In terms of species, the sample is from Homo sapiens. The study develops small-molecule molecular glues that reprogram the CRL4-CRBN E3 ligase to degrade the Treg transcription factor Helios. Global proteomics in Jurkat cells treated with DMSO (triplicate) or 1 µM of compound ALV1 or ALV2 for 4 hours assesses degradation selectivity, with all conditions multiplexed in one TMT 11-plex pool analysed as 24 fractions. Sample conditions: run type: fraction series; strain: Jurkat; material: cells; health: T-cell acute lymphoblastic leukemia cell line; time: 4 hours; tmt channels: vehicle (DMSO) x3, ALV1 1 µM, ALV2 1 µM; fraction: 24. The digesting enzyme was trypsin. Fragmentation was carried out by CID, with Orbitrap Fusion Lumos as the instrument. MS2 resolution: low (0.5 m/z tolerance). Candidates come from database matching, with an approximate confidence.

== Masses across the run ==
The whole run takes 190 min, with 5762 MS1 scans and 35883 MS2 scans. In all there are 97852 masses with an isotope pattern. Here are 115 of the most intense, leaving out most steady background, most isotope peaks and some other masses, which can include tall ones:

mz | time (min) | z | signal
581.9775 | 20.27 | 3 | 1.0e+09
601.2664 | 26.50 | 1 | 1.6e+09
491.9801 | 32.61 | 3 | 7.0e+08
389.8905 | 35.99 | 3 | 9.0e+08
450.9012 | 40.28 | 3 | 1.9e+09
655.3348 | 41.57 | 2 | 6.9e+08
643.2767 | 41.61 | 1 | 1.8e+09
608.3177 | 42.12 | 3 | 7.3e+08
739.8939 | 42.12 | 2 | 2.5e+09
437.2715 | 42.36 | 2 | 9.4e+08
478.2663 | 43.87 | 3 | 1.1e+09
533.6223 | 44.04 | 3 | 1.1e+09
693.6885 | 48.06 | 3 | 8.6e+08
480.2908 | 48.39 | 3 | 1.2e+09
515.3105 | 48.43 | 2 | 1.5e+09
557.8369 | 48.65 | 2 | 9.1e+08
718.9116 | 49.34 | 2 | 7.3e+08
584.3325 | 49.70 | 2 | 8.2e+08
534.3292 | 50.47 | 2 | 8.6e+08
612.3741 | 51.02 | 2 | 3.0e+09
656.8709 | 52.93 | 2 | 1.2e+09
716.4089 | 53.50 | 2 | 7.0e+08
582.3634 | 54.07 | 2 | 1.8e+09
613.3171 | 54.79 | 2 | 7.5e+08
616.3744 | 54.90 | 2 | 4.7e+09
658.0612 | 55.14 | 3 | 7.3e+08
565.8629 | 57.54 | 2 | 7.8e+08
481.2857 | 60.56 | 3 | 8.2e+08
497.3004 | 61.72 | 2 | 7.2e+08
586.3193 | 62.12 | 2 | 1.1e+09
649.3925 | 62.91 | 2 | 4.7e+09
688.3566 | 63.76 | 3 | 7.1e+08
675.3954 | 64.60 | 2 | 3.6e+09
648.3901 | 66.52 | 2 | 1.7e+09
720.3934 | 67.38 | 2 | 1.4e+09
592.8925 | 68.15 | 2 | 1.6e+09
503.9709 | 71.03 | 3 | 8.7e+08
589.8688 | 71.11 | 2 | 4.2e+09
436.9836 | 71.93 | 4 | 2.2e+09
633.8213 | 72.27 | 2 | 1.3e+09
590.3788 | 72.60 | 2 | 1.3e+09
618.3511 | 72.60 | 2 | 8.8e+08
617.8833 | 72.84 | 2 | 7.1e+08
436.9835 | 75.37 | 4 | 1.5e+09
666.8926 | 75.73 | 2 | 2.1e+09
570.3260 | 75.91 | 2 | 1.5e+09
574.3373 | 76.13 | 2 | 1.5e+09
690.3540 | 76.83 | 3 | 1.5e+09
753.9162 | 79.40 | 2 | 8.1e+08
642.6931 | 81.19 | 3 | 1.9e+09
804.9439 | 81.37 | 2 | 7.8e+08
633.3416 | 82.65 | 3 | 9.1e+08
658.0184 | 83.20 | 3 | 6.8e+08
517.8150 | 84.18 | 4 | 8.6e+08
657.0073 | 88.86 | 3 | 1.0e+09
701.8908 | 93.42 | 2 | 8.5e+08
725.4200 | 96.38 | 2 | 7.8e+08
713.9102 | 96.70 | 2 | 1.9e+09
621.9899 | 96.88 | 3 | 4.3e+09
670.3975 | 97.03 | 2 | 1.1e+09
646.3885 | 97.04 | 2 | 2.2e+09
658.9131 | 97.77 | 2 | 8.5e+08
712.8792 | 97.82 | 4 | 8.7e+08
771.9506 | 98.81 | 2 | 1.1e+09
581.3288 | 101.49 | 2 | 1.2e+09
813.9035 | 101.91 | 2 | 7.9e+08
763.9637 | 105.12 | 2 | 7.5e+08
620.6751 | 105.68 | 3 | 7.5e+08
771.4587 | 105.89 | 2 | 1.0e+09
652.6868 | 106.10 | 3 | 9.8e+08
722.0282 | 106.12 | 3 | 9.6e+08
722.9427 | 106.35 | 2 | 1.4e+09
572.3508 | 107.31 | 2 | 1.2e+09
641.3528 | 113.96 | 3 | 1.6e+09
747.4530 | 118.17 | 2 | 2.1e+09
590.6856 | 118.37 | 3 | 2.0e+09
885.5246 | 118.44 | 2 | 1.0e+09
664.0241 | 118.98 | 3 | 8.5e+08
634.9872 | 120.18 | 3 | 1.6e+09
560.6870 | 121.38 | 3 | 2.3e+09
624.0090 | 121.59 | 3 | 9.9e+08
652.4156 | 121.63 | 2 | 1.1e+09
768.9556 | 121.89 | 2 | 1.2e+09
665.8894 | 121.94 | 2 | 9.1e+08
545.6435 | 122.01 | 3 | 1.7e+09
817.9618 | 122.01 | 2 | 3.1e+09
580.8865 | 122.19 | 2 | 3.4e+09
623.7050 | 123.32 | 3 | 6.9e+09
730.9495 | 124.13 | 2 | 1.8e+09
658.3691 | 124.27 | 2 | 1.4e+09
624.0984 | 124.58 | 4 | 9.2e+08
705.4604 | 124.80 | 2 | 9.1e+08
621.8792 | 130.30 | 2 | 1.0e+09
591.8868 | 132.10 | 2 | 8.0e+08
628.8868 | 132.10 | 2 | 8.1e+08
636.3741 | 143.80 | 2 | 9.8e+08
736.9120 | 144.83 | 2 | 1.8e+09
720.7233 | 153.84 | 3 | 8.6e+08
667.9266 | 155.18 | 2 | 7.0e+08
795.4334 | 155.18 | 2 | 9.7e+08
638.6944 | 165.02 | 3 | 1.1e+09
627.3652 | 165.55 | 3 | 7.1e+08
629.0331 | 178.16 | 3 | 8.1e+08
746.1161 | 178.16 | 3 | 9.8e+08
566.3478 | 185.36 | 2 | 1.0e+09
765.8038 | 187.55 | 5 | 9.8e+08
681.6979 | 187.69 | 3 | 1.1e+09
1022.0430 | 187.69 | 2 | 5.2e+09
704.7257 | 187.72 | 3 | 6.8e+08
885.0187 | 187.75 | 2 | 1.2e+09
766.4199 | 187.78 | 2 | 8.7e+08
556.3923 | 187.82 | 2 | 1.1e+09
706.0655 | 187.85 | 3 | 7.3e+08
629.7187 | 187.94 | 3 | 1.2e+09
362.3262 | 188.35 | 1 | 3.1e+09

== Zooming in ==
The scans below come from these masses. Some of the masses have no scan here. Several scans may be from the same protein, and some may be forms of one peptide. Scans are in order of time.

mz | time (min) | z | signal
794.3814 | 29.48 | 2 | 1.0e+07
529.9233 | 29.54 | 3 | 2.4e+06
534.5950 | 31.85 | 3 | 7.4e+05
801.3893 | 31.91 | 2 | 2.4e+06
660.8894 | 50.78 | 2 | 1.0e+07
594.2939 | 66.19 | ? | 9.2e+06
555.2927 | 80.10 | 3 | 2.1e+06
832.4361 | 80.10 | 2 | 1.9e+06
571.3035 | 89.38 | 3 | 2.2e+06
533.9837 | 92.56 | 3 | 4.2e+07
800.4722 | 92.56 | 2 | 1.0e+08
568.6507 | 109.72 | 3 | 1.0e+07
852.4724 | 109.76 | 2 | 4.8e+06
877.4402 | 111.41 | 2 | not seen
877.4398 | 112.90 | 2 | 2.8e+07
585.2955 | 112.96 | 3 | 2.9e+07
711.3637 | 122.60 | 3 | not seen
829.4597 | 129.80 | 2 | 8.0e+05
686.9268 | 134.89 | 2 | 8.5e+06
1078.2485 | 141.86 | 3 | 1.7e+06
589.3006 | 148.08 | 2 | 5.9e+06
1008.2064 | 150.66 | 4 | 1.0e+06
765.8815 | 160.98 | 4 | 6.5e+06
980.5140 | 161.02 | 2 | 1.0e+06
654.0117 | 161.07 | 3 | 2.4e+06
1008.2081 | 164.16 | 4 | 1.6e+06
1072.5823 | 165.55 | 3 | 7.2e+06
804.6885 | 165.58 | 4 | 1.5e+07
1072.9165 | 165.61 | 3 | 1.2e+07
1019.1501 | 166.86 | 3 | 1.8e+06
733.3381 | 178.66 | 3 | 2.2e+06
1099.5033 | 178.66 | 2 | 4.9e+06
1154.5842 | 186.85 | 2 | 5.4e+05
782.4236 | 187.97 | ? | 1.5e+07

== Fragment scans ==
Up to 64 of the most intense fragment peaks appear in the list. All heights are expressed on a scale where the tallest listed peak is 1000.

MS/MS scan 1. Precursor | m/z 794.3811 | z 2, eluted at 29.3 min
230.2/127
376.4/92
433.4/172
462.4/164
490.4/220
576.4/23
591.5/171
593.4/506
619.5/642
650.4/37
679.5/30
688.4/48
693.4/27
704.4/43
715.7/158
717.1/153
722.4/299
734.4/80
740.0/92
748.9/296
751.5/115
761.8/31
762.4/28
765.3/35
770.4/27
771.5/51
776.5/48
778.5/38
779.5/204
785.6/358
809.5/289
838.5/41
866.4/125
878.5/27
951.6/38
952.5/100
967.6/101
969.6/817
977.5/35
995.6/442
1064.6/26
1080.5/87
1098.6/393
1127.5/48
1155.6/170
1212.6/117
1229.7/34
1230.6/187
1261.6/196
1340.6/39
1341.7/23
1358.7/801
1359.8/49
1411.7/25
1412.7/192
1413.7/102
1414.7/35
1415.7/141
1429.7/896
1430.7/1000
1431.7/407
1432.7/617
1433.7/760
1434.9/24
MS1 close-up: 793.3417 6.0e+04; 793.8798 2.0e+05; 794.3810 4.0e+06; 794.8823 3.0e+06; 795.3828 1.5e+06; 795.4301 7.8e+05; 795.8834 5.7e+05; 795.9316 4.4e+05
Proposed sequence: [TMT6plex]-PYEC[Carbamidomethyl]SEC[Carbamidomethyl]GK[TMT6plex] - fairly high, 95%
Source protein: Zinc finger protein 805 (ZNF805, Q5CZA5) (or a close relative)
Assigned peaks: 376.4 -> y(1), 433.4 -> y(2), 462.4 -> a(2), 490.4 -> b(2), 576.4 -> y(3)-NH3, 591.5 -> a(3), 593.4 -> y(3), 619.5 -> b(3), 704.4 -> y(4)-H2O, 722.4 -> y(4), 751.5 -> a(4), 762.4 -> b(4)-NH3, 779.5 -> b(4), 785.6 -> prec-H2O^2, 809.5 -> y(5), 838.5 -> a(5), 866.4 -> b(5), 951.6 -> y(6)-H2O, 952.5 -> y(6)-NH3, 967.6 -> a(6), 969.6 -> y(6), 977.5 -> b(6)-H2O, 995.6 -> b(6), 1080.5 -> y(7)-H2O, 1098.6 -> y(7), 1127.5 -> a(7), 1155.6 -> b(7), 1212.6 -> b(8), 1261.6 -> y(8)

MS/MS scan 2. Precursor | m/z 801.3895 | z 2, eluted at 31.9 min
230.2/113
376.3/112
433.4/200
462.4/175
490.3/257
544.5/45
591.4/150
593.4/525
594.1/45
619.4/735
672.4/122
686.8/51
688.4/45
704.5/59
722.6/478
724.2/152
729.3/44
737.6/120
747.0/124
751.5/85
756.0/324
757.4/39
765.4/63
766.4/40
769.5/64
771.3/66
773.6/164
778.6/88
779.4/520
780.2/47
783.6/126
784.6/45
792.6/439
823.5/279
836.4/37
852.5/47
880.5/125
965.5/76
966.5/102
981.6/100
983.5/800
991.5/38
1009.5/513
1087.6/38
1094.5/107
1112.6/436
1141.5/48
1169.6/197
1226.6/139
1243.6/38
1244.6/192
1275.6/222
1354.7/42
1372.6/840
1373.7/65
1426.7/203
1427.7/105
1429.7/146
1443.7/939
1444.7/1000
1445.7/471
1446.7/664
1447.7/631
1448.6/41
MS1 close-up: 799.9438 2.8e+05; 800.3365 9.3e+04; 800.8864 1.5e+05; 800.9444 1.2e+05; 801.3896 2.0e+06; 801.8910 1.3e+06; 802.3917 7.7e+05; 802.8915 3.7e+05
Proposed sequence: [TMT6plex]-PYEC[Carbamidomethyl]TEC[Carbamidomethyl]GK[TMT6plex] - high, 99%
Source protein: Zinc finger protein 805 (ZNF805, Q5CZA5) (or a close relative)
Assigned peaks: 376.3 -> y(1), 433.4 -> y(2), 462.4 -> a(2), 490.3 -> b(2), 591.4 -> a(3), 593.4 -> y(3), 619.4 -> b(3), 704.5 -> y(4)-H2O, 722.6 -> y(4), 751.5 -> a(4), 779.4 -> b(4), 780.2 -> b(4)+i, 792.6 -> prec-H2O^2, 823.5 -> y(5), 852.5 -> a(5), 880.5 -> b(5), 965.5 -> y(6)-H2O, 966.5 -> y(6)-NH3, 981.6 -> a(6), 983.5 -> y(6), 991.5 -> b(6)-H2O, 1009.5 -> b(6), 1094.5 -> y(7)-H2O, 1112.6 -> y(7), 1141.5 -> a(7), 1169.6 -> b(7), 1226.6 -> b(8), 1275.6 -> y(8)

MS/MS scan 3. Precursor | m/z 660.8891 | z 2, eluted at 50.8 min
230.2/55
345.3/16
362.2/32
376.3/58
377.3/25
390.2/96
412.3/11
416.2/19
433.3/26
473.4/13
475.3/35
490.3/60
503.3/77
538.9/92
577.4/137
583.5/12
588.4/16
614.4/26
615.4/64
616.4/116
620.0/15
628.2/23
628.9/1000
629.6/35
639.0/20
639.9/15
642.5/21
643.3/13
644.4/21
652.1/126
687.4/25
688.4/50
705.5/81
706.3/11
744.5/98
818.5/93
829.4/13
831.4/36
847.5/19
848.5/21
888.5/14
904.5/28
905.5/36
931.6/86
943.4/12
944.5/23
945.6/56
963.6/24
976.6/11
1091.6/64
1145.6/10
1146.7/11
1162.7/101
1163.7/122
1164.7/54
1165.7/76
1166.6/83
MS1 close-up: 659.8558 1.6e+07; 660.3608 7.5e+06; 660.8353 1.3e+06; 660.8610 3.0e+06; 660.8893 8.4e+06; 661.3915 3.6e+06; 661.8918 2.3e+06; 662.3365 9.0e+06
Proposed sequence: [TMT6plex]-C[Carbamidomethyl]LLQSGGK[TMT6plex] - high, 99%
Source protein: Protein arginine N-methyltransferase 9 (PRMT9, Q6P2P2)
Assigned peaks: 362.2 -> a(1), 376.3 -> y(1), 390.2 -> b(1), 433.3 -> y(2), 475.3 -> a(2), 490.3 -> y(3), 503.3 -> b(2), 577.4 -> y(4), 588.4 -> a(3), 616.4 -> b(3), 652.1 -> prec-H2O^2, 687.4 -> y(5)-H2O, 688.4 -> y(5)-NH3, 705.5 -> y(5), 706.3 -> y(5)+i, 744.5 -> b(4), 818.5 -> y(6), 831.4 -> b(5), 888.5 -> b(6), 931.6 -> y(7), 945.6 -> b(7)

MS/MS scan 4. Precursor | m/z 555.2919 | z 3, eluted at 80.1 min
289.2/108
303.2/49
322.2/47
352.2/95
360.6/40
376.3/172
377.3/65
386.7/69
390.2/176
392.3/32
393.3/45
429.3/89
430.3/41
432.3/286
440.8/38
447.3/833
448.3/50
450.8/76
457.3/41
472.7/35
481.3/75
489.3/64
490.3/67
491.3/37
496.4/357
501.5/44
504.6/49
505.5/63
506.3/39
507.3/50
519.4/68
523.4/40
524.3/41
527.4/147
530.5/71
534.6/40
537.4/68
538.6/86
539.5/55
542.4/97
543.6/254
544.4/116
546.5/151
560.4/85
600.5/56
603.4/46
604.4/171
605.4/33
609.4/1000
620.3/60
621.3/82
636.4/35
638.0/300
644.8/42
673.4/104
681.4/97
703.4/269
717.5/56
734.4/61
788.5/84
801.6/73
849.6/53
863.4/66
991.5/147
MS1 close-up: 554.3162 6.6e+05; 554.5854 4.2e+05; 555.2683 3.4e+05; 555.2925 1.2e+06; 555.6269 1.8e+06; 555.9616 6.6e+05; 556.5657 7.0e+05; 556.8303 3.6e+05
Proposed sequence: [TMT6plex]-SSAEVC[Carbamidomethyl]QLLGSQR - high, 99%
Source protein: Protein HEG homolog 1 (HEG1, Q9ULI3)
Assigned peaks: 289.2 -> a(1), 303.2 -> y(2), 376.3 -> a(2), 390.2 -> y(3), 429.3 -> y(4)-H2O, 432.3 -> b(6)^2, 447.3 -> y(4), 448.3 -> y(4)+i, 457.3 -> b(3)-H2O, 481.3 -> y(8)^2, 496.4 -> b(7)^2, 542.4 -> y(5)-H2O, 560.4 -> y(5), 604.4 -> b(4), 605.4 -> b(4)+i, 609.4 -> b(9)^2, 638.0 -> b(10)^2, 673.4 -> y(6), 681.4 -> b(11)^2, 703.4 -> b(5), 801.6 -> y(7), 863.4 -> b(6), 991.5 -> b(7)

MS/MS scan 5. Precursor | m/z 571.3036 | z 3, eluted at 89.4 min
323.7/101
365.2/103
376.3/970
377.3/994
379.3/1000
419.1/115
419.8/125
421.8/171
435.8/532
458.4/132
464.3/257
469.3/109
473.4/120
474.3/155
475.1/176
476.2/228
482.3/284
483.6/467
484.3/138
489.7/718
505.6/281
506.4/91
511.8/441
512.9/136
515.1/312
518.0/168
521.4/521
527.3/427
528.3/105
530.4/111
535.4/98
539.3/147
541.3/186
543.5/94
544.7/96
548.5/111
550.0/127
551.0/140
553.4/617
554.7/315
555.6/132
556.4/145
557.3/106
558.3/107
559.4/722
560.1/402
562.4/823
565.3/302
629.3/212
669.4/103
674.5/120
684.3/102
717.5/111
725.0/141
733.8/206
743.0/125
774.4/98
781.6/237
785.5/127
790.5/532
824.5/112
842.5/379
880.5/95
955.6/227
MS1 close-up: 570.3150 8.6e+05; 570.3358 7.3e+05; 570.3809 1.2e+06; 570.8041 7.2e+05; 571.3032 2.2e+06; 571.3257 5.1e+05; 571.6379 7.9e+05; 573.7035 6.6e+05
Proposed sequence: [TMT6plex]-DHFQLGTLSHTLN - high, 99%
Source protein: AP-3 complex subunit beta-1 (AP3B1, O00203)
Assigned peaks: 379.3 -> b(4)^2, 421.8 -> y(8)^2, 435.8 -> b(5)^2, 464.3 -> b(6)^2 or b(2)-H2O, 482.3 -> b(2), 489.7 -> b(11)^3, 515.1 -> b(7)^2, 565.3 -> prec-H2O^3, 629.3 -> b(3), 684.3 -> y(6) or y(12)^2, 733.8 -> b(11)^2, 785.5 -> y(7), 790.5 -> b(12)^2, 842.5 -> y(8), 955.6 -> y(9)

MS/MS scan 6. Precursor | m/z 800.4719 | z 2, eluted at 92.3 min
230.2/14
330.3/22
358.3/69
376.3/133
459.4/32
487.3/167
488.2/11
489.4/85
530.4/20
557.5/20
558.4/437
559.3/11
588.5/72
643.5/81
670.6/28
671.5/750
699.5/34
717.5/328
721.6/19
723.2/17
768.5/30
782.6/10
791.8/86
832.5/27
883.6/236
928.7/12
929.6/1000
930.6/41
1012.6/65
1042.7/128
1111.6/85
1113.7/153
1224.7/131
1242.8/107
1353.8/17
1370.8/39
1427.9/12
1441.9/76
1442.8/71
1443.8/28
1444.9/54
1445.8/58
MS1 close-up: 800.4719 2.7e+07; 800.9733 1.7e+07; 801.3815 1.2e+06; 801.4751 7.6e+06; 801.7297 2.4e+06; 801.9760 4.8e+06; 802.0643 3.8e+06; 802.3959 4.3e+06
Proposed sequence: [TMT6plex]-QEAIPDEVIK[TMT6plex] - high, 99%
Source protein: Insulin-degrading enzyme (IDE, P14735)
Assigned peaks: 330.3 -> a(1), 358.3 -> b(1), 376.3 -> y(1), 459.4 -> a(2), 487.3 -> b(2), 488.2 -> b(2)+i, 489.4 -> y(2), 530.4 -> a(3), 558.4 -> b(3), 559.3 -> b(3)+i, 588.5 -> y(3), 643.5 -> a(4), 671.5 -> b(4), 699.5 -> y(4)-H2O, 717.5 -> y(4), 768.5 -> b(5), 791.8 -> prec-H2O^2, 832.5 -> y(5), 883.6 -> b(6), 929.6 -> y(6), 930.6 -> y(6)+i, 1012.6 -> b(7), 1042.7 -> y(7), 1111.6 -> b(8), 1113.7 -> y(8), 1224.7 -> b(9), 1242.8 -> y(9)

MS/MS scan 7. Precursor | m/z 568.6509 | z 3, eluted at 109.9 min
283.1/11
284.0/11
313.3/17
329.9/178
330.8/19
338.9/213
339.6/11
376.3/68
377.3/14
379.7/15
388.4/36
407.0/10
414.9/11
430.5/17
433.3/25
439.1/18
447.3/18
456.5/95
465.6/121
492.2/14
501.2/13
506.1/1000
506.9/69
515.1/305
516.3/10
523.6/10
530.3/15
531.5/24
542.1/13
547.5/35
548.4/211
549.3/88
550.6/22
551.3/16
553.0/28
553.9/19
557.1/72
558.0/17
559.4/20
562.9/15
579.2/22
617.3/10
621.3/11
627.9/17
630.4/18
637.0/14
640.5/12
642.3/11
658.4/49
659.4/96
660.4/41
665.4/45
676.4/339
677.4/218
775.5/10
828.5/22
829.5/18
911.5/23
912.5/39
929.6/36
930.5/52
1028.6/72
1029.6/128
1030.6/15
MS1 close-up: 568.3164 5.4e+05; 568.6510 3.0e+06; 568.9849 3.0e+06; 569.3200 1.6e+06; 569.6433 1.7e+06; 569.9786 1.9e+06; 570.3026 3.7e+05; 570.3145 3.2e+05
Proposed sequence: [TMT6plex]-SLPDWTVQN[Deamidated]GK[TMT6plex] - fairly high, 95%
Source protein: Platelet endothelial cell adhesion molecule (PECAM1, P16284)
Assigned peaks: 338.9 -> y(4)^2, 376.3 -> y(1), 377.3 -> y(1)+i, 388.4 -> y(5)^2, 433.3 -> y(2), 456.5 -> b(6)-H2O^2, 465.6 -> b(6)^2, 506.1 -> b(7)-H2O^2, 515.1 -> b(7)^2, 548.4 -> y(3), 549.3 -> y(3)+i, 658.4 -> y(4)-H2O, 659.4 -> y(4)-NH3, 660.4 -> y(4)-NH3+i, 676.4 -> y(4), 828.5 -> b(5), 911.5 -> b(6)-H2O, 929.6 -> b(6), 1028.6 -> b(7)

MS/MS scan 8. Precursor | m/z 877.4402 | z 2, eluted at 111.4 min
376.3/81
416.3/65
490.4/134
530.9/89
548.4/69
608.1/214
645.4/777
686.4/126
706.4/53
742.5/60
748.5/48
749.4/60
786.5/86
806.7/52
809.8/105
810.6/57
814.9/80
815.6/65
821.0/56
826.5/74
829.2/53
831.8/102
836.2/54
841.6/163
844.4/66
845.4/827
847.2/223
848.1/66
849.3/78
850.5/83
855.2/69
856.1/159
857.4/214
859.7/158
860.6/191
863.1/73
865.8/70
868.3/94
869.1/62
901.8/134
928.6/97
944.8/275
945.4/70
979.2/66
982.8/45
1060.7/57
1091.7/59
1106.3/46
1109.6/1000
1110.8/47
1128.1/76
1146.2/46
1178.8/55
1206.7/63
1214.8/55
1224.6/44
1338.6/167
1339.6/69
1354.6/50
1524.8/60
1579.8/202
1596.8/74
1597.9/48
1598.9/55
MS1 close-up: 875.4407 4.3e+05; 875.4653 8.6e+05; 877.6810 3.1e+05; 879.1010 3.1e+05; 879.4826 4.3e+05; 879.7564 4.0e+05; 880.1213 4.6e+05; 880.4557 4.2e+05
Proposed sequence: [TMT6plex]-WGGDGLLYSASQDR - high, 99%
Source protein: Notchless protein homolog 1 (NLE1, Q9NVX2)
Assigned peaks: 416.3 -> b(1), 645.4 -> b(4), 826.5 -> y(7), 868.3 -> prec-H2O^2, 928.6 -> b(7), 1109.6 -> y(10), 1110.8 -> y(10)+i, 1206.7 -> y(11)-H2O, 1224.6 -> y(11), 1338.6 -> y(13), 1339.6 -> y(13)+i, 1579.8 -> b(13)

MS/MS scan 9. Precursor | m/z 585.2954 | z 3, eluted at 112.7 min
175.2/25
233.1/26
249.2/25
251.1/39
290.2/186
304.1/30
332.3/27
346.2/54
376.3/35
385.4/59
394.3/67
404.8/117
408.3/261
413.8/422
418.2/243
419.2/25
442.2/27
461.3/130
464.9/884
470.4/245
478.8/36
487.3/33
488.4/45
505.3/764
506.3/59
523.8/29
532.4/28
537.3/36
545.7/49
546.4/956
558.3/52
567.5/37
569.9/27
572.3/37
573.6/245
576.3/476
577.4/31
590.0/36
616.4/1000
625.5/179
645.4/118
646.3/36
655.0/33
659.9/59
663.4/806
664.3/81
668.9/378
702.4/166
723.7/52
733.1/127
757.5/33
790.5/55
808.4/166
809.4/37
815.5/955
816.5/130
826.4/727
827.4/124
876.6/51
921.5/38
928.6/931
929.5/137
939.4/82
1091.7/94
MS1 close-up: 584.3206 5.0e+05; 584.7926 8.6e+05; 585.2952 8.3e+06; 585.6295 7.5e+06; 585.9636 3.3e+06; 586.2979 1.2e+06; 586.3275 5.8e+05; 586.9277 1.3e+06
The same neutral mass as scan 8, at another charge. Shared peaks include that scan's b(4), b(7) and y(7).
Proposed sequence: [TMT6plex]-WGGDGLLYSASQDR - high, 99%
Source protein: Notchless protein homolog 1 (NLE1, Q9NVX2)
Assigned peaks: 175.2 -> y(1), 290.2 -> y(2), 332.3 -> y(6)^2, 404.8 -> y(7)-H2O^2, 408.3 -> b(6)^2, 413.8 -> y(7)^2, 418.2 -> y(3), 419.2 -> y(3)+i, 461.3 -> y(8)-H2O^2, 464.9 -> b(7)^2, 470.4 -> y(8)^2, 487.3 -> y(4)-H2O, 505.3 -> y(4), 506.3 -> y(4)+i, 546.4 -> b(8)^2, 558.3 -> y(5)-H2O, 576.3 -> y(5), 577.4 -> y(5)+i, 590.0 -> b(9)^2, 616.4 -> b(10)-H2O^2, 625.5 -> b(10)^2, 645.4 -> b(4), 659.9 -> b(11)-H2O^2, 663.4 -> y(6), 664.3 -> y(6)+i, 668.9 -> b(11)^2, 702.4 -> b(5), 733.1 -> b(12)^2, 790.5 -> b(13)^2, 808.4 -> y(7)-H2O, 815.5 -> b(6), 816.5 -> b(6)+i, 826.4 -> y(7), 827.4 -> y(7)+i, 921.5 -> y(8)-H2O, 928.6 -> b(7), 929.5 -> b(7)+i, 939.4 -> y(8), 1091.7 -> b(8)

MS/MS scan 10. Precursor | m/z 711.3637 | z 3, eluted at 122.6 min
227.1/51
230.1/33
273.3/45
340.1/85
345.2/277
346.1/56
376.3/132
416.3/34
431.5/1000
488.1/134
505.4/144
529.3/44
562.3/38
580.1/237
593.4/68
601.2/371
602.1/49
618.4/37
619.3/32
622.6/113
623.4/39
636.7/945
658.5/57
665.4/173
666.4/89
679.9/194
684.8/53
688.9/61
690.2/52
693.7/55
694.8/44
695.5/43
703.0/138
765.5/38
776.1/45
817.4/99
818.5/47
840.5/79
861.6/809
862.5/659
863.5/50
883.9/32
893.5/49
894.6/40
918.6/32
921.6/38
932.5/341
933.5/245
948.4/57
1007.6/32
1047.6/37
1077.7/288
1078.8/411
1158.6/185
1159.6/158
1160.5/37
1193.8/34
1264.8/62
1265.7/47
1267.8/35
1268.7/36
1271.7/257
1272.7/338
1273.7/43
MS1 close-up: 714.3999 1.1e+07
Proposed sequence: [TMT6plex]-ADNTWDPEIPVC[Carbamidomethyl]EK[TMT6plex] - high, 99%
Source protein: Complement receptor type 2 (CR2, P20023)
Assigned peaks: 273.3 -> a(1), 376.3 -> y(1), 416.3 -> b(2), 431.5 -> y(5)^2, 488.1 -> y(6)^2, 505.4 -> y(2), 580.1 -> b(8)^2, 601.2 -> y(8)^2, 636.7 -> b(9)^2, 658.5 -> y(9)^2, 665.4 -> y(3), 666.4 -> y(3)+i, 684.8 -> b(10)^2, 817.4 -> b(5), 818.5 -> b(5)+i, 861.6 -> y(5), 932.5 -> b(6), 933.5 -> b(6)+i, 1158.6 -> b(8), 1159.6 -> b(8)+i, 1271.7 -> b(9)

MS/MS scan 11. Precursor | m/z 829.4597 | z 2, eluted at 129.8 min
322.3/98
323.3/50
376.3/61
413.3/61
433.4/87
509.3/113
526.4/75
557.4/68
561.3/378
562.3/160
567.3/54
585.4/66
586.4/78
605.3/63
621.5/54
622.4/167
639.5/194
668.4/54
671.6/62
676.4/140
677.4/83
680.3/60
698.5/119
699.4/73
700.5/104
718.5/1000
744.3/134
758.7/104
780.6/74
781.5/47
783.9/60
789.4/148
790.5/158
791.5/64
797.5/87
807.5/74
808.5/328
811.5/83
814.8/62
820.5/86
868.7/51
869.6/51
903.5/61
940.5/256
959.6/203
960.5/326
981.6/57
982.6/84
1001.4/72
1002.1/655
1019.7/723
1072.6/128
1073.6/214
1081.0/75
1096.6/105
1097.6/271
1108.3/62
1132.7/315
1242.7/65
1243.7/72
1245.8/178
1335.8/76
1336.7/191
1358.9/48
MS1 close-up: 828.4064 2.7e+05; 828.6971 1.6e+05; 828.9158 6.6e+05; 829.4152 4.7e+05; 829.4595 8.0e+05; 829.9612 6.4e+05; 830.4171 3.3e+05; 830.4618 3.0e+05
Proposed sequence: NGQILLWDPSTGK[TMT6plex] - high, 99%
Source protein: Notchless protein homolog 1 (NLE1, Q9NVX2)
Assigned peaks: 376.3 -> y(1), 413.3 -> b(4), 433.4 -> y(2), 509.3 -> b(5)-NH3, 526.4 -> b(5), 622.4 -> b(6)-NH3, 639.5 -> b(6), 700.5 -> y(5)-H2O, 718.5 -> y(5), 797.5 -> a(7), 807.5 -> b(7)-H2O, 808.5 -> b(7)-NH3, 820.5 -> prec-H2O^2, 940.5 -> b(8), 1019.7 -> y(7), 1096.6 -> a(10), 1132.7 -> y(8), 1245.8 -> y(9), 1358.9 -> y(10)

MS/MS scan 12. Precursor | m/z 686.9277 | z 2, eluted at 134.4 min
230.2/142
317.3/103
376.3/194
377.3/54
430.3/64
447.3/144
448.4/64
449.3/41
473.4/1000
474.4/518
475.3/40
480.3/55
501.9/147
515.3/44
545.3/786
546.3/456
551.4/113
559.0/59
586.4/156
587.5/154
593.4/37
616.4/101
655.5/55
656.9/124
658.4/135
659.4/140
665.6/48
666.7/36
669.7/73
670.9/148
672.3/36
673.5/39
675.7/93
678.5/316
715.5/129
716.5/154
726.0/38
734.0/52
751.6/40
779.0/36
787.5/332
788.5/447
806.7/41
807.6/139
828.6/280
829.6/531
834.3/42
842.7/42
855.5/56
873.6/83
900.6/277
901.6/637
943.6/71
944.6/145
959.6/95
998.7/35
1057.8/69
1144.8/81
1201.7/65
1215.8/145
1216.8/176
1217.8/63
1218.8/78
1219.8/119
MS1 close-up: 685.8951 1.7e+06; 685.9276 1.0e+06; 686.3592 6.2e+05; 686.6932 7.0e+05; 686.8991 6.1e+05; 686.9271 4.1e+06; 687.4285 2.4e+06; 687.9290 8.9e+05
Proposed sequence: [TMT6plex]-SLDIEIPK[TMT6plex] - high, 99%
Source protein: Protein arginine N-methyltransferase 9 (PRMT9, Q6P2P2)
Assigned peaks: 317.3 -> b(1), 376.3 -> y(1), 377.3 -> y(1)+i, 430.3 -> b(2), 473.4 -> y(2), 545.3 -> b(3), 586.4 -> y(3), 658.4 -> b(4), 715.5 -> y(4), 787.5 -> b(5), 828.6 -> y(5), 900.6 -> b(6), 943.6 -> y(6)

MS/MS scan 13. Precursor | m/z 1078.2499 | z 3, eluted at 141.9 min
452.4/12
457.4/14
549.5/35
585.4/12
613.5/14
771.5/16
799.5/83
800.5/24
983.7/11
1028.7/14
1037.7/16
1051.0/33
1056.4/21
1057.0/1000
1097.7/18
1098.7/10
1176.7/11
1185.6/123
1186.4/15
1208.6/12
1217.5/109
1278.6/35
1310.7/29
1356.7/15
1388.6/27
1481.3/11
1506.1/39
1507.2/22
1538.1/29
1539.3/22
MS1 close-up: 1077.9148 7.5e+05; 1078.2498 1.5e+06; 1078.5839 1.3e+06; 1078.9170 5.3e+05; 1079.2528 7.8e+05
Proposed sequence: [TMT6plex]-GGLGVGEPGPLGGGGSGGPQM[Oxidation]GLPPPPPALRPR isolated at M+1 - fairly high, 85%
Source protein: PDZ domain-containing protein GIPC1 (GIPC1, O14908)
Assigned peaks: 457.4 -> b(3), 549.5 -> y(10)^2, 613.5 -> b(5), 799.5 -> b(7), 800.5 -> b(7)+i, 1097.7 -> y(10), 1098.7 -> y(10)+i, 1217.5 -> y(26)^2, 1388.6 -> y(30)^2

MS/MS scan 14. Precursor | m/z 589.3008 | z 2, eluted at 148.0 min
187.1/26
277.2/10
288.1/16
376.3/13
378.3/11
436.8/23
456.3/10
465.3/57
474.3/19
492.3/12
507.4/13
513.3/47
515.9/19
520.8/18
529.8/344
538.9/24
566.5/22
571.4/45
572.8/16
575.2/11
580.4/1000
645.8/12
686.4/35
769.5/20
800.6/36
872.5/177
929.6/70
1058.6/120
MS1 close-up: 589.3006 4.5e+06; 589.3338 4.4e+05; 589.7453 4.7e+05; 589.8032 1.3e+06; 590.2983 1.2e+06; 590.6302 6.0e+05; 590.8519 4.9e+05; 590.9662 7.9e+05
Proposed sequence: [TMT6plex]-ILDDWGET - high, 99%
Source protein: Mesencephalic astrocyte-derived neurotrophic factor (MANF, P55145)
Assigned peaks: 474.3 -> y(4)-H2O, 571.4 -> b(3), 580.4 -> prec-H2O^2, 686.4 -> b(4), 872.5 -> b(5), 929.6 -> b(6), 1058.6 -> b(7)

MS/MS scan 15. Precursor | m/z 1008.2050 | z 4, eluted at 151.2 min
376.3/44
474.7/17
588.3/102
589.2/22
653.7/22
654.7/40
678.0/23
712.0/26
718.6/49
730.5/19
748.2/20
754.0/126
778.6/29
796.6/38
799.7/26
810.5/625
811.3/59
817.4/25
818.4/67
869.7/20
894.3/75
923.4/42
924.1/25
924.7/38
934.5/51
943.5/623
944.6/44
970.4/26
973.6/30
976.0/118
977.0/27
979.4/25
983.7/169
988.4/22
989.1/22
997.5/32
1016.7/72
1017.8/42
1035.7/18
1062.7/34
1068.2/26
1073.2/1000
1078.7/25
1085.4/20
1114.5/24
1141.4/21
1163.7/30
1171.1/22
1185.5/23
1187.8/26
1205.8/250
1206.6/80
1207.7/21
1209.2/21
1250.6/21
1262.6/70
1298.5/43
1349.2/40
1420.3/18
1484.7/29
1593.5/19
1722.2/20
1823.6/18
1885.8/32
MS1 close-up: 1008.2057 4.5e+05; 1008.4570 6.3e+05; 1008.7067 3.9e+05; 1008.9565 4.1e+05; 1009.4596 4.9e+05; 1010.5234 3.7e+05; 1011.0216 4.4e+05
Proposed sequence: [TMT6plex]-M[Oxidation]LPHAPGVQMQAIPEDAIPEES[Phospho]GDEDEDDPDK[TMT6plex] - medium, 65%; alternatively [TMT6plex]-MLPHAPGVQM[Oxidation]QAIPEDAIPEES[Phospho]GDEDEDDPDK[TMT6plex] - very low, 25%
The fragments leave the site open.
Source protein: Histone deacetylase 1 (HDAC1, Q13547)
Assigned peaks for the first candidate: 376.3 -> y(1), 588.3 -> y(3), 589.2 -> y(3)+i, 754.0 -> b(12)^2, 810.5 -> b(13)^2, 818.4 -> y(5), 894.3 -> y(14)-H3PO4^2, 943.5 -> y(14)^2, 983.7 -> prec-H3PO4^4, 1016.7 -> b(17)^2, 1073.2 -> b(18)^2, 1205.8 -> y(19)^2, 1250.6 -> b(21)^2, 1262.6 -> y(20)^2, 1484.7 -> b(25)^2, 1885.8 -> y(14)

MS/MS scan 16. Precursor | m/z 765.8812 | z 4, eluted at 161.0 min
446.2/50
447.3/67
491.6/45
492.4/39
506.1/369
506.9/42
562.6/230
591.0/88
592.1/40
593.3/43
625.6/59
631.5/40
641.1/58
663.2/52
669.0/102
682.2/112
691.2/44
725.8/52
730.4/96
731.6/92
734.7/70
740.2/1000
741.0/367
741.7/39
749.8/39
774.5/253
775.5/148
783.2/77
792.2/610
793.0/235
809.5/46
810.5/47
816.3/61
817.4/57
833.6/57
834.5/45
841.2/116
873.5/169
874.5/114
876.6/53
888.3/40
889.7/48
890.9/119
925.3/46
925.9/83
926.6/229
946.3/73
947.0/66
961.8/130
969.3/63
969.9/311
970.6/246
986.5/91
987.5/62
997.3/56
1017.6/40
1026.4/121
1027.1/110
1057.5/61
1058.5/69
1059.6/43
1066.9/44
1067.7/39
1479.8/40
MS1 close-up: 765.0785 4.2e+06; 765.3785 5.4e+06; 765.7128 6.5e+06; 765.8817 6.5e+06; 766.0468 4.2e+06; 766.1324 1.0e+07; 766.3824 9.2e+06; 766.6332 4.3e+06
Proposed sequence: [TMT6plex]-SSAALDVHIGSLSDPPNIAGLSHFC[Carbamidomethyl]EH - high, 99%
Source protein: Insulin-degrading enzyme (IDE, P14735)
Assigned peaks: 447.3 -> a(3), 506.1 -> b(8)^2, 562.6 -> b(9)^2, 591.0 -> b(10)^2, 730.4 -> y(20)^3, 734.7 -> b(13)^2, 740.2 -> y(13)^2, 774.5 -> b(6), 775.5 -> b(6)+i, 792.2 -> b(14)^2, 816.3 -> y(6), 873.5 -> b(7), 874.5 -> b(7)+i, 926.6 -> b(25)^3, 946.3 -> b(17)^2, 969.9 -> y(18)^2, 986.5 -> y(8), 987.5 -> y(8)+i, 1026.4 -> y(19)^2, 1057.5 -> y(9)

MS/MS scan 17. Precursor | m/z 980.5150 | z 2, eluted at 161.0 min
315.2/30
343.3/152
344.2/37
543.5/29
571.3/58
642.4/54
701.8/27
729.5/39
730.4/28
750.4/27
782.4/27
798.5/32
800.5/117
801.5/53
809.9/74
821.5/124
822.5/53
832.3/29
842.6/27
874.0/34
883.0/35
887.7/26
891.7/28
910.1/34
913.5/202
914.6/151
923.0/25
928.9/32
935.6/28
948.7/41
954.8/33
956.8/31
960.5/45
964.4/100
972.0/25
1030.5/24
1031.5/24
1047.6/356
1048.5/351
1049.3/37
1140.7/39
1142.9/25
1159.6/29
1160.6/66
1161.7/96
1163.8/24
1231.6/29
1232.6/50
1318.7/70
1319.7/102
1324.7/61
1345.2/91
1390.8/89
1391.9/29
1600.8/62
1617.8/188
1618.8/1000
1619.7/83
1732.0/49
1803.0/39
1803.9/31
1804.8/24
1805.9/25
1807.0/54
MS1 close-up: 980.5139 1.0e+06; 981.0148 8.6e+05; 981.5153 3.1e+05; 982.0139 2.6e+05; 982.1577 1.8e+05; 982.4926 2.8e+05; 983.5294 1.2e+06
Proposed sequence: [TMT6plex]-LPMASALPEALC[Carbamidomethyl]SQSR - high, 99%
Source protein: Protein mono-ADP-ribosyltransferase PARP4 (PARP4, Q9UKK3)
Assigned peaks: 315.2 -> a(1), 343.3 -> b(1), 543.5 -> a(3), 571.3 -> b(3), 642.4 -> b(4), 729.5 -> b(5), 750.4 -> y(6), 782.4 -> b(6)-H2O, 800.5 -> b(6), 801.5 -> b(6)+i, 821.5 -> y(7), 822.5 -> y(7)+i, 913.5 -> b(7), 914.6 -> b(7)+i, 1030.5 -> y(9)-NH3, 1047.6 -> y(9), 1160.6 -> y(10), 1231.6 -> y(11), 1318.7 -> y(12), 1600.8 -> y(15)-NH3, 1617.8 -> y(15)

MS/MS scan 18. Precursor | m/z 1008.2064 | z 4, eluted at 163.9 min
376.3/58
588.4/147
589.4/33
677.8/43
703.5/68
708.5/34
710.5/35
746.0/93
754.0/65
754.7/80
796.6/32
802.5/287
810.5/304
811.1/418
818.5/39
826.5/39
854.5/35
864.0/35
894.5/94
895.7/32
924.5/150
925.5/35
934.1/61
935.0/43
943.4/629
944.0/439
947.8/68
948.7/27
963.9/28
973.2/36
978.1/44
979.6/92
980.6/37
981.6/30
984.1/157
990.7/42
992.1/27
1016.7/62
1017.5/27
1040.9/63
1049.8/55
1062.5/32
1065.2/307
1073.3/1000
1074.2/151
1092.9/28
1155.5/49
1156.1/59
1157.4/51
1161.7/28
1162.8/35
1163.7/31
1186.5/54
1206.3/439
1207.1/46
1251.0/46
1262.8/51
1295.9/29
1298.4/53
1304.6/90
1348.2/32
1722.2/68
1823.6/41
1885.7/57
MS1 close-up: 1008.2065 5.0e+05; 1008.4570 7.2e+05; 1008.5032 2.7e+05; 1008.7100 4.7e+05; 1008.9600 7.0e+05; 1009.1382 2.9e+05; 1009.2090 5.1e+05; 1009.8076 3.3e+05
Proposed sequence: [TMT6plex]-MLPHAPGVQM[Oxidation]QAIPEDAIPEES[Phospho]GDEDEDDPDK[TMT6plex] - low, 50%; alternatively [TMT6plex]-M[Oxidation]LPHAPGVQMQAIPEDAIPEES[Phospho]GDEDEDDPDK[TMT6plex] - low, 40%
The fragments leave the site open.
Source protein: Histone deacetylase 1 (HDAC1, Q13547)
Assigned peaks for the first candidate: 376.3 -> y(1), 588.4 -> y(3), 589.4 -> y(3)+i, 703.5 -> y(4), 708.5 -> b(4), 754.0 -> b(12)^2, 810.5 -> b(13)^2, 818.5 -> y(5), 894.5 -> y(14)-H3PO4^2, 943.4 -> y(14)^2, 984.1 -> prec-H3PO4^4, 1016.7 -> b(17)^2, 1062.5 -> y(7), 1073.3 -> b(18)^2, 1092.9 -> y(17)^2, 1206.3 -> y(19)^2, 1251.0 -> b(21)^2, 1262.8 -> y(20)^2, 1298.4 -> y(21)^2, 1885.7 -> y(14)

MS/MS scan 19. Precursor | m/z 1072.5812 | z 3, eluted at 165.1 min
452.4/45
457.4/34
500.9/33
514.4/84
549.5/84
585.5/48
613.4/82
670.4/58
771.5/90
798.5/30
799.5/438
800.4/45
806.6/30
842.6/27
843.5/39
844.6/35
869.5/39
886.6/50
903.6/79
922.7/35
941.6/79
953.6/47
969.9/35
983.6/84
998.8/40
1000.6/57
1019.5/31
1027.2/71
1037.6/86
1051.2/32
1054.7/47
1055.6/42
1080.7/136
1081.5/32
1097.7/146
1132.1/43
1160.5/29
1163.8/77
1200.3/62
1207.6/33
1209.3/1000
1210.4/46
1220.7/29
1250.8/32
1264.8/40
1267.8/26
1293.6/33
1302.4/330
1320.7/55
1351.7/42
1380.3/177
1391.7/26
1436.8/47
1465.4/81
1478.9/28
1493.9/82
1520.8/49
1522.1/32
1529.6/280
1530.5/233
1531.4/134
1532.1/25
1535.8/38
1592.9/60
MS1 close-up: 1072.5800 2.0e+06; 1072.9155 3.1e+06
Proposed sequence: [TMT6plex]-GGLGVGEPGPLGGGGSGGPQMGLPPPPPALRPR - high, 99%
Source protein: PDZ domain-containing protein GIPC1 (GIPC1, O14908)
Assigned peaks: 452.4 -> y(8)^2, 457.4 -> b(3), 500.9 -> y(9)^2, 514.4 -> b(4), 549.5 -> y(10)^2, 585.5 -> a(5), 613.4 -> b(5), 670.4 -> b(6), 771.5 -> a(7), 799.5 -> b(7), 800.4 -> b(7)+i, 806.6 -> y(7), 869.5 -> y(17)^2, 886.6 -> y(8)-NH3, 903.6 -> y(8), 941.6 -> y(19)^2, 953.6 -> b(9), 983.6 -> y(9)-NH3, 998.8 -> y(21)^2, 1000.6 -> y(9), 1027.2 -> y(22)^2, 1051.2 -> b(23)-H2O^2, 1080.7 -> y(10)-NH3, 1097.7 -> y(10), 1132.1 -> y(24)^2, 1163.8 -> b(11), 1209.3 -> y(26)^2, 1220.7 -> b(12), 1250.8 -> y(12)-NH3, 1267.8 -> y(12), 1302.4 -> y(28)^2, 1351.7 -> y(29)^2, 1380.3 -> y(30)^2, 1391.7 -> b(15), 1436.8 -> y(31)^2, 1465.4 -> y(32)^2, 1478.9 -> b(16), 1535.8 -> b(17), 1592.9 -> b(18)

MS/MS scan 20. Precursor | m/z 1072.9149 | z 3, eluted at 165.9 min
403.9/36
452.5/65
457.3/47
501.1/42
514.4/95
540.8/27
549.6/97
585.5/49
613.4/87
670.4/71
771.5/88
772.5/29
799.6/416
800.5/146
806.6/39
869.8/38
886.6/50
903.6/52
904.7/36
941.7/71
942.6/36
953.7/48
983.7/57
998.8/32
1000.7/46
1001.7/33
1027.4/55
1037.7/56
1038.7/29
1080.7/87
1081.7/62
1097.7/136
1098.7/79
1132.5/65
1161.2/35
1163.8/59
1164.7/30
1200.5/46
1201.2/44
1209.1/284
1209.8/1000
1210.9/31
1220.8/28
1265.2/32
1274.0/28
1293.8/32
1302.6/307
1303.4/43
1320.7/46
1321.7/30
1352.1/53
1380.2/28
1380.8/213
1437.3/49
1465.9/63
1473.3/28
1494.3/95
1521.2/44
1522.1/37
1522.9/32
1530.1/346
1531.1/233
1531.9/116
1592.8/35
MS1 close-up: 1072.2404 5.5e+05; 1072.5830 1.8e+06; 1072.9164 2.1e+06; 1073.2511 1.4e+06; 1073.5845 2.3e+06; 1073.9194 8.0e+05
Against scan 19, this peptide measures about 1.00 Da heavier. Recurring here: that scan's y(8)^2, y(9), y(10), y(10)^2, y(26)^2, y(28)^2, y(31)^2 and y(32)^2.
Proposed sequence: [TMT6plex]-GGLGVGEPGPLGGGGSGGPQ[Deamidated]MGLPPPPPALRPR - medium, 65%; alternatively [TMT6plex]-GGLGVGEPGPLGGGGSGGPQMGLPPPPPALRPR isolated at M+1 - very low, 25%
A deamidated peptide is hard to tell from a heavier isotope of the unmodified one.
Source protein: PDZ domain-containing protein GIPC1 (GIPC1, O14908)
Assigned peaks for the first candidate: 403.9 -> y(7)^2, 452.5 -> y(8)^2, 457.3 -> b(3), 514.4 -> b(4), 549.6 -> y(10)^2, 585.5 -> a(5), 613.4 -> b(5), 670.4 -> b(6), 771.5 -> a(7), 799.6 -> b(7), 800.5 -> b(7)+i, 806.6 -> y(7), 886.6 -> y(8)-NH3, 903.6 -> y(8), 904.7 -> y(8)+i, 953.7 -> b(9), 983.7 -> y(9)-NH3, 1000.7 -> y(9), 1001.7 -> y(9)+i, 1080.7 -> y(10)-NH3, 1081.7 -> y(10)-NH3+i, 1097.7 -> y(10), 1098.7 -> y(10)+i, 1161.2 -> y(25)^2, 1163.8 -> b(11), 1164.7 -> b(11)+i, 1209.8 -> y(26)^2, 1220.8 -> b(12), 1265.2 -> y(27)-H2O^2, 1302.6 -> y(28)^2, 1380.8 -> y(30)^2 or y(13)-H2O, 1437.3 -> y(31)^2, 1465.9 -> y(32)^2, 1473.3 -> b(31)^2, 1592.8 -> b(18)

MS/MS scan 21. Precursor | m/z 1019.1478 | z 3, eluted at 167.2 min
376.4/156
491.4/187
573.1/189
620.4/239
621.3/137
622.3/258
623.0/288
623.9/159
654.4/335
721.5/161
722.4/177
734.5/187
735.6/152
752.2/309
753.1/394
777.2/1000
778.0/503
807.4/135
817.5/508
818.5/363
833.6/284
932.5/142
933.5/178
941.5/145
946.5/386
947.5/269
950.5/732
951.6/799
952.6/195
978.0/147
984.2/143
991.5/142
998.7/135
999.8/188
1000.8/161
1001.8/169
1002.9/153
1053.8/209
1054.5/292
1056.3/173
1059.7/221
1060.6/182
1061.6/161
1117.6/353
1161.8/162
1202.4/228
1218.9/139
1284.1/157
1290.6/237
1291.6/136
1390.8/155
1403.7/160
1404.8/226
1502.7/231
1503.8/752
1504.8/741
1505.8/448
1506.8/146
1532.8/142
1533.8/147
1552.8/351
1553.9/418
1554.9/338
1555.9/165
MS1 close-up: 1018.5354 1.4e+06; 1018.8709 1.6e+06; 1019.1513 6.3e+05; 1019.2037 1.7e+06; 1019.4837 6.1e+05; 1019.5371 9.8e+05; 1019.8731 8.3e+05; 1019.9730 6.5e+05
Proposed sequence: no peptide assigned

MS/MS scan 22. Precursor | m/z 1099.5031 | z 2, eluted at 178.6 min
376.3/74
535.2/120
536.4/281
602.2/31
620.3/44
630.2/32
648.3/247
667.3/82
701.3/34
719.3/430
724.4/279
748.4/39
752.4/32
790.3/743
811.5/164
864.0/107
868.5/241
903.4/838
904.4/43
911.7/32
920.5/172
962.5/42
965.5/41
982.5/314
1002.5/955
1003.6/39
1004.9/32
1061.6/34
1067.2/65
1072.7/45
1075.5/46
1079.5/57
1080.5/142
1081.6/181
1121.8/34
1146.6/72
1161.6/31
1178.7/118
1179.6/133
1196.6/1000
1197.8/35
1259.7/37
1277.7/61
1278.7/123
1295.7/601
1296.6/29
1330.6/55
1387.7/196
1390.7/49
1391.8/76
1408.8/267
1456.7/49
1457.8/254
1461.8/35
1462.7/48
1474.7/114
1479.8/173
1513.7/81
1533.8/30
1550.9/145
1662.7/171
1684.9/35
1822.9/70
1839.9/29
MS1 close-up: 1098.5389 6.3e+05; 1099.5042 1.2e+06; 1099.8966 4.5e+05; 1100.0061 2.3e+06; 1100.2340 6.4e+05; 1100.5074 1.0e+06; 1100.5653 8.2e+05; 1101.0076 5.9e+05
Proposed sequence: [Acetyl]-M[Oxidation]DDDIAALVVDNGSGMC[Carbamidomethyl]K[TMT6plex] - high, 99%
Source protein: Actin, cytoplasmic 1 (ACTB, P60709)
Assigned peaks: 376.3 -> y(1), 535.2 -> b(4), 536.4 -> y(2), 620.3 -> a(5), 630.2 -> b(5)-H2O, 648.3 -> b(5), 667.3 -> y(3), 701.3 -> b(6)-H2O, 719.3 -> b(6), 724.4 -> y(4), 790.3 -> b(7), 811.5 -> y(5), 868.5 -> y(6), 903.4 -> b(8), 904.4 -> b(8)+i, 965.5 -> y(7)-NH3, 982.5 -> y(7), 1002.5 -> b(9), 1003.6 -> b(9)+i, 1079.5 -> y(8)-H2O, 1080.5 -> y(8)-NH3, 1178.7 -> y(9)-H2O, 1179.6 -> y(9)-NH3, 1196.6 -> y(9), 1197.8 -> y(9)+i, 1277.7 -> y(10)-H2O, 1278.7 -> y(10)-NH3, 1295.7 -> y(10), 1296.6 -> y(10)+i, 1330.6 -> b(12), 1387.7 -> b(13), 1390.7 -> y(11)-H2O, 1391.8 -> y(11)-NH3, 1408.8 -> y(11), 1456.7 -> b(14)-H2O, 1457.8 -> b(14)-NH3, 1461.8 -> y(12)-H2O, 1462.7 -> y(12)-NH3, 1474.7 -> b(14), 1479.8 -> y(12), 1513.7 -> b(15)-H2O, 1533.8 -> y(13)-NH3, 1550.9 -> y(13), 1662.7 -> b(16), 1822.9 -> b(17)

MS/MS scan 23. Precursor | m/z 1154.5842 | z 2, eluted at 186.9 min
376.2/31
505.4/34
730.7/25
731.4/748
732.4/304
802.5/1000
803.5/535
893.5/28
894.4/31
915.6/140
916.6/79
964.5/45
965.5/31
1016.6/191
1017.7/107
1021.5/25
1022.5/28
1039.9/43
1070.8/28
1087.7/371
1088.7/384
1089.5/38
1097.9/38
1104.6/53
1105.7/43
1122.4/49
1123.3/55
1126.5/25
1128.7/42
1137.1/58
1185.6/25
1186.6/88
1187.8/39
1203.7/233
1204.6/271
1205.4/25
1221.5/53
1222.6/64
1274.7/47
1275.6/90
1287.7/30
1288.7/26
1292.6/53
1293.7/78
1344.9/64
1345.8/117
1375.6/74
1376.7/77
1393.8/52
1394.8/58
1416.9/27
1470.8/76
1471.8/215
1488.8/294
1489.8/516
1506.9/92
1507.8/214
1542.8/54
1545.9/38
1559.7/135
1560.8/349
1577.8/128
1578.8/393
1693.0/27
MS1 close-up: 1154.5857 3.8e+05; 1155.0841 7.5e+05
Proposed sequence: DDC[Carbamidomethyl]LLFEAGTVATLAPEEK[TMT6plex] - high, 99%
Source protein: Synaptojanin-2 (SYNJ2, O15056)
Assigned peaks: 376.2 -> y(1), 505.4 -> y(2), 731.4 -> y(4), 732.4 -> y(4)+i, 802.5 -> y(5), 803.5 -> y(5)+i, 893.5 -> b(7), 915.6 -> y(6), 916.6 -> y(6)+i, 964.5 -> b(8), 965.5 -> b(8)+i, 1016.6 -> y(7), 1017.7 -> y(7)+i, 1021.5 -> b(9), 1039.9 -> y(17)^2, 1087.7 -> y(8), 1104.6 -> b(10)-H2O, 1105.7 -> b(10)-H2O+i, 1186.6 -> y(9), 1187.8 -> y(9)+i, 1203.7 -> b(11)-H2O, 1204.6 -> b(11)-NH3, 1205.4 -> b(11)-NH3+i, 1221.5 -> b(11), 1274.7 -> b(12)-H2O, 1275.6 -> b(12)-NH3, 1287.7 -> y(10), 1288.7 -> y(10)+i, 1292.6 -> b(12), 1344.9 -> y(11), 1375.6 -> b(13)-H2O, 1376.7 -> b(13)-NH3, 1393.8 -> b(13), 1488.8 -> b(14)-H2O, 1506.9 -> b(14), 1559.7 -> b(15)-H2O, 1577.8 -> b(15)

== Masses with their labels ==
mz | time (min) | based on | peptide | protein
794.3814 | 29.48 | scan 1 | [TMT6plex]-PYEC[Carbamidomethyl]SEC[Carbamidomethyl]GK[TMT6plex] | ZNF805 (or a close relative)
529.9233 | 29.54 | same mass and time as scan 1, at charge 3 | [TMT6plex]-PYEC[Carbamidomethyl]SEC[Carbamidomethyl]GK[TMT6plex] | ZNF805 (or a close relative)
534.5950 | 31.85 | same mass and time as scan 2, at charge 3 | [TMT6plex]-PYEC[Carbamidomethyl]TEC[Carbamidomethyl]GK[TMT6plex] | ZNF805 (or a close relative)
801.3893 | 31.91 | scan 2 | [TMT6plex]-PYEC[Carbamidomethyl]TEC[Carbamidomethyl]GK[TMT6plex] | ZNF805 (or a close relative)
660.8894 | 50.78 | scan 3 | [TMT6plex]-C[Carbamidomethyl]LLQSGGK[TMT6plex] | PRMT9
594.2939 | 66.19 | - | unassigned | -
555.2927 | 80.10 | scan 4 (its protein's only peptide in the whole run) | [TMT6plex]-SSAEVC[Carbamidomethyl]QLLGSQR | HEG1 (rests on one peptide)
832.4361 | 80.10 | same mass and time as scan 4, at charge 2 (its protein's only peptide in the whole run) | [TMT6plex]-SSAEVC[Carbamidomethyl]QLLGSQR | HEG1 (rests on one peptide)
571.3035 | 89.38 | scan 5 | [TMT6plex]-DHFQLGTLSHTLN | AP3B1
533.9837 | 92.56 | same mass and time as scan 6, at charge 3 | [TMT6plex]-QEAIPDEVIK[TMT6plex] | IDE
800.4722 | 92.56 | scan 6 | [TMT6plex]-QEAIPDEVIK[TMT6plex] | IDE
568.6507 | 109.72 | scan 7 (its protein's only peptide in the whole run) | [TMT6plex]-SLPDWTVQN[Deamidated]GK[TMT6plex] | PECAM1 (rests on one peptide)
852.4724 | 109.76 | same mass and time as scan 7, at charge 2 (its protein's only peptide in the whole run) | [TMT6plex]-SLPDWTVQN[Deamidated]GK[TMT6plex] | PECAM1 (rests on one peptide)
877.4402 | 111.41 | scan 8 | [TMT6plex]-WGGDGLLYSASQDR | NLE1
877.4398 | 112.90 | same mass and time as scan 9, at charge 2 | [TMT6plex]-WGGDGLLYSASQDR | NLE1
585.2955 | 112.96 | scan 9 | [TMT6plex]-WGGDGLLYSASQDR | NLE1
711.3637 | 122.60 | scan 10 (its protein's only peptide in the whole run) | [TMT6plex]-ADNTWDPEIPVC[Carbamidomethyl]EK[TMT6plex] | CR2 (rests on one peptide)
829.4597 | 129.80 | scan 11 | NGQILLWDPSTGK[TMT6plex] | NLE1
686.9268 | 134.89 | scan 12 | [TMT6plex]-SLDIEIPK[TMT6plex] | PRMT9
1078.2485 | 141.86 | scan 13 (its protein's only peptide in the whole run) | [TMT6plex]-GGLGVGEPGPLGGGGSGGPQM[Oxidation]GLPPPPPALRPR isolated at M+1 | GIPC1 (rests on one peptide)
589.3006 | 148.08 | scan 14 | [TMT6plex]-ILDDWGET | MANF
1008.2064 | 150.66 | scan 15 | [TMT6plex]-M[Oxidation]LPHAPGVQMQAIPEDAIPEES[Phospho]GDEDEDDPDK[TMT6plex] (site uncertain) | HDAC1
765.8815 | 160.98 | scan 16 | [TMT6plex]-SSAALDVHIGSLSDPPNIAGLSHFC[Carbamidomethyl]EH | IDE
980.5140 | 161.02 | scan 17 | [TMT6plex]-LPMASALPEALC[Carbamidomethyl]SQSR | PARP4
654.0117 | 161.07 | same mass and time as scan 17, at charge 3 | [TMT6plex]-LPMASALPEALC[Carbamidomethyl]SQSR | PARP4
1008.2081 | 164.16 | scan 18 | [TMT6plex]-MLPHAPGVQM[Oxidation]QAIPEDAIPEES[Phospho]GDEDEDDPDK[TMT6plex] (site uncertain) | HDAC1
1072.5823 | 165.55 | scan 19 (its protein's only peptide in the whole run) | [TMT6plex]-GGLGVGEPGPLGGGGSGGPQMGLPPPPPALRPR | GIPC1 (rests on one peptide)
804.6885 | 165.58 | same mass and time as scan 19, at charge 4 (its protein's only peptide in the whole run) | [TMT6plex]-GGLGVGEPGPLGGGGSGGPQMGLPPPPPALRPR | GIPC1 (rests on one peptide)
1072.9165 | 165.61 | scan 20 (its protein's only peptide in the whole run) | [TMT6plex]-GGLGVGEPGPLGGGGSGGPQ[Deamidated]MGLPPPPPALRPR (uncertain) | GIPC1 (rests on one peptide)
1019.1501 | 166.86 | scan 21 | unassigned | -
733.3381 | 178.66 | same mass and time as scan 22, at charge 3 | [Acetyl]-M[Oxidation]DDDIAALVVDNGSGMC[Carbamidomethyl]K[TMT6plex] | ACTB
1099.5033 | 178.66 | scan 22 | [Acetyl]-M[Oxidation]DDDIAALVVDNGSGMC[Carbamidomethyl]K[TMT6plex] | ACTB
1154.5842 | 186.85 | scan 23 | DDC[Carbamidomethyl]LLFEAGTVATLAPEEK[TMT6plex] | SYNJ2
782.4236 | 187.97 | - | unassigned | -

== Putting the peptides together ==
- Scans 1 and 2: 2 peptides of Zinc finger protein 805 (ZNF805, Q5CZA5). These scans cover residues 230-238 and 370-378 of its 627 residues. Each could also come from a close relative.
- Scans 3 and 12: 2 peptides of Protein arginine N-methyltransferase 9 (PRMT9, Q6P2P2). These scans cover residues 236-243 and 683-690 of its 845 residues.
- Scans 6 and 16: 2 peptides of Insulin-degrading enzyme (IDE, P14735). These scans cover residues 86-112 and 502-511 of its 1019 residues.
- Scans 8, 9 and 11: 2 peptides of Notchless protein homolog 1 (NLE1, Q9NVX2). These scans cover residues 177-189 and 254-267 of its 485 residues.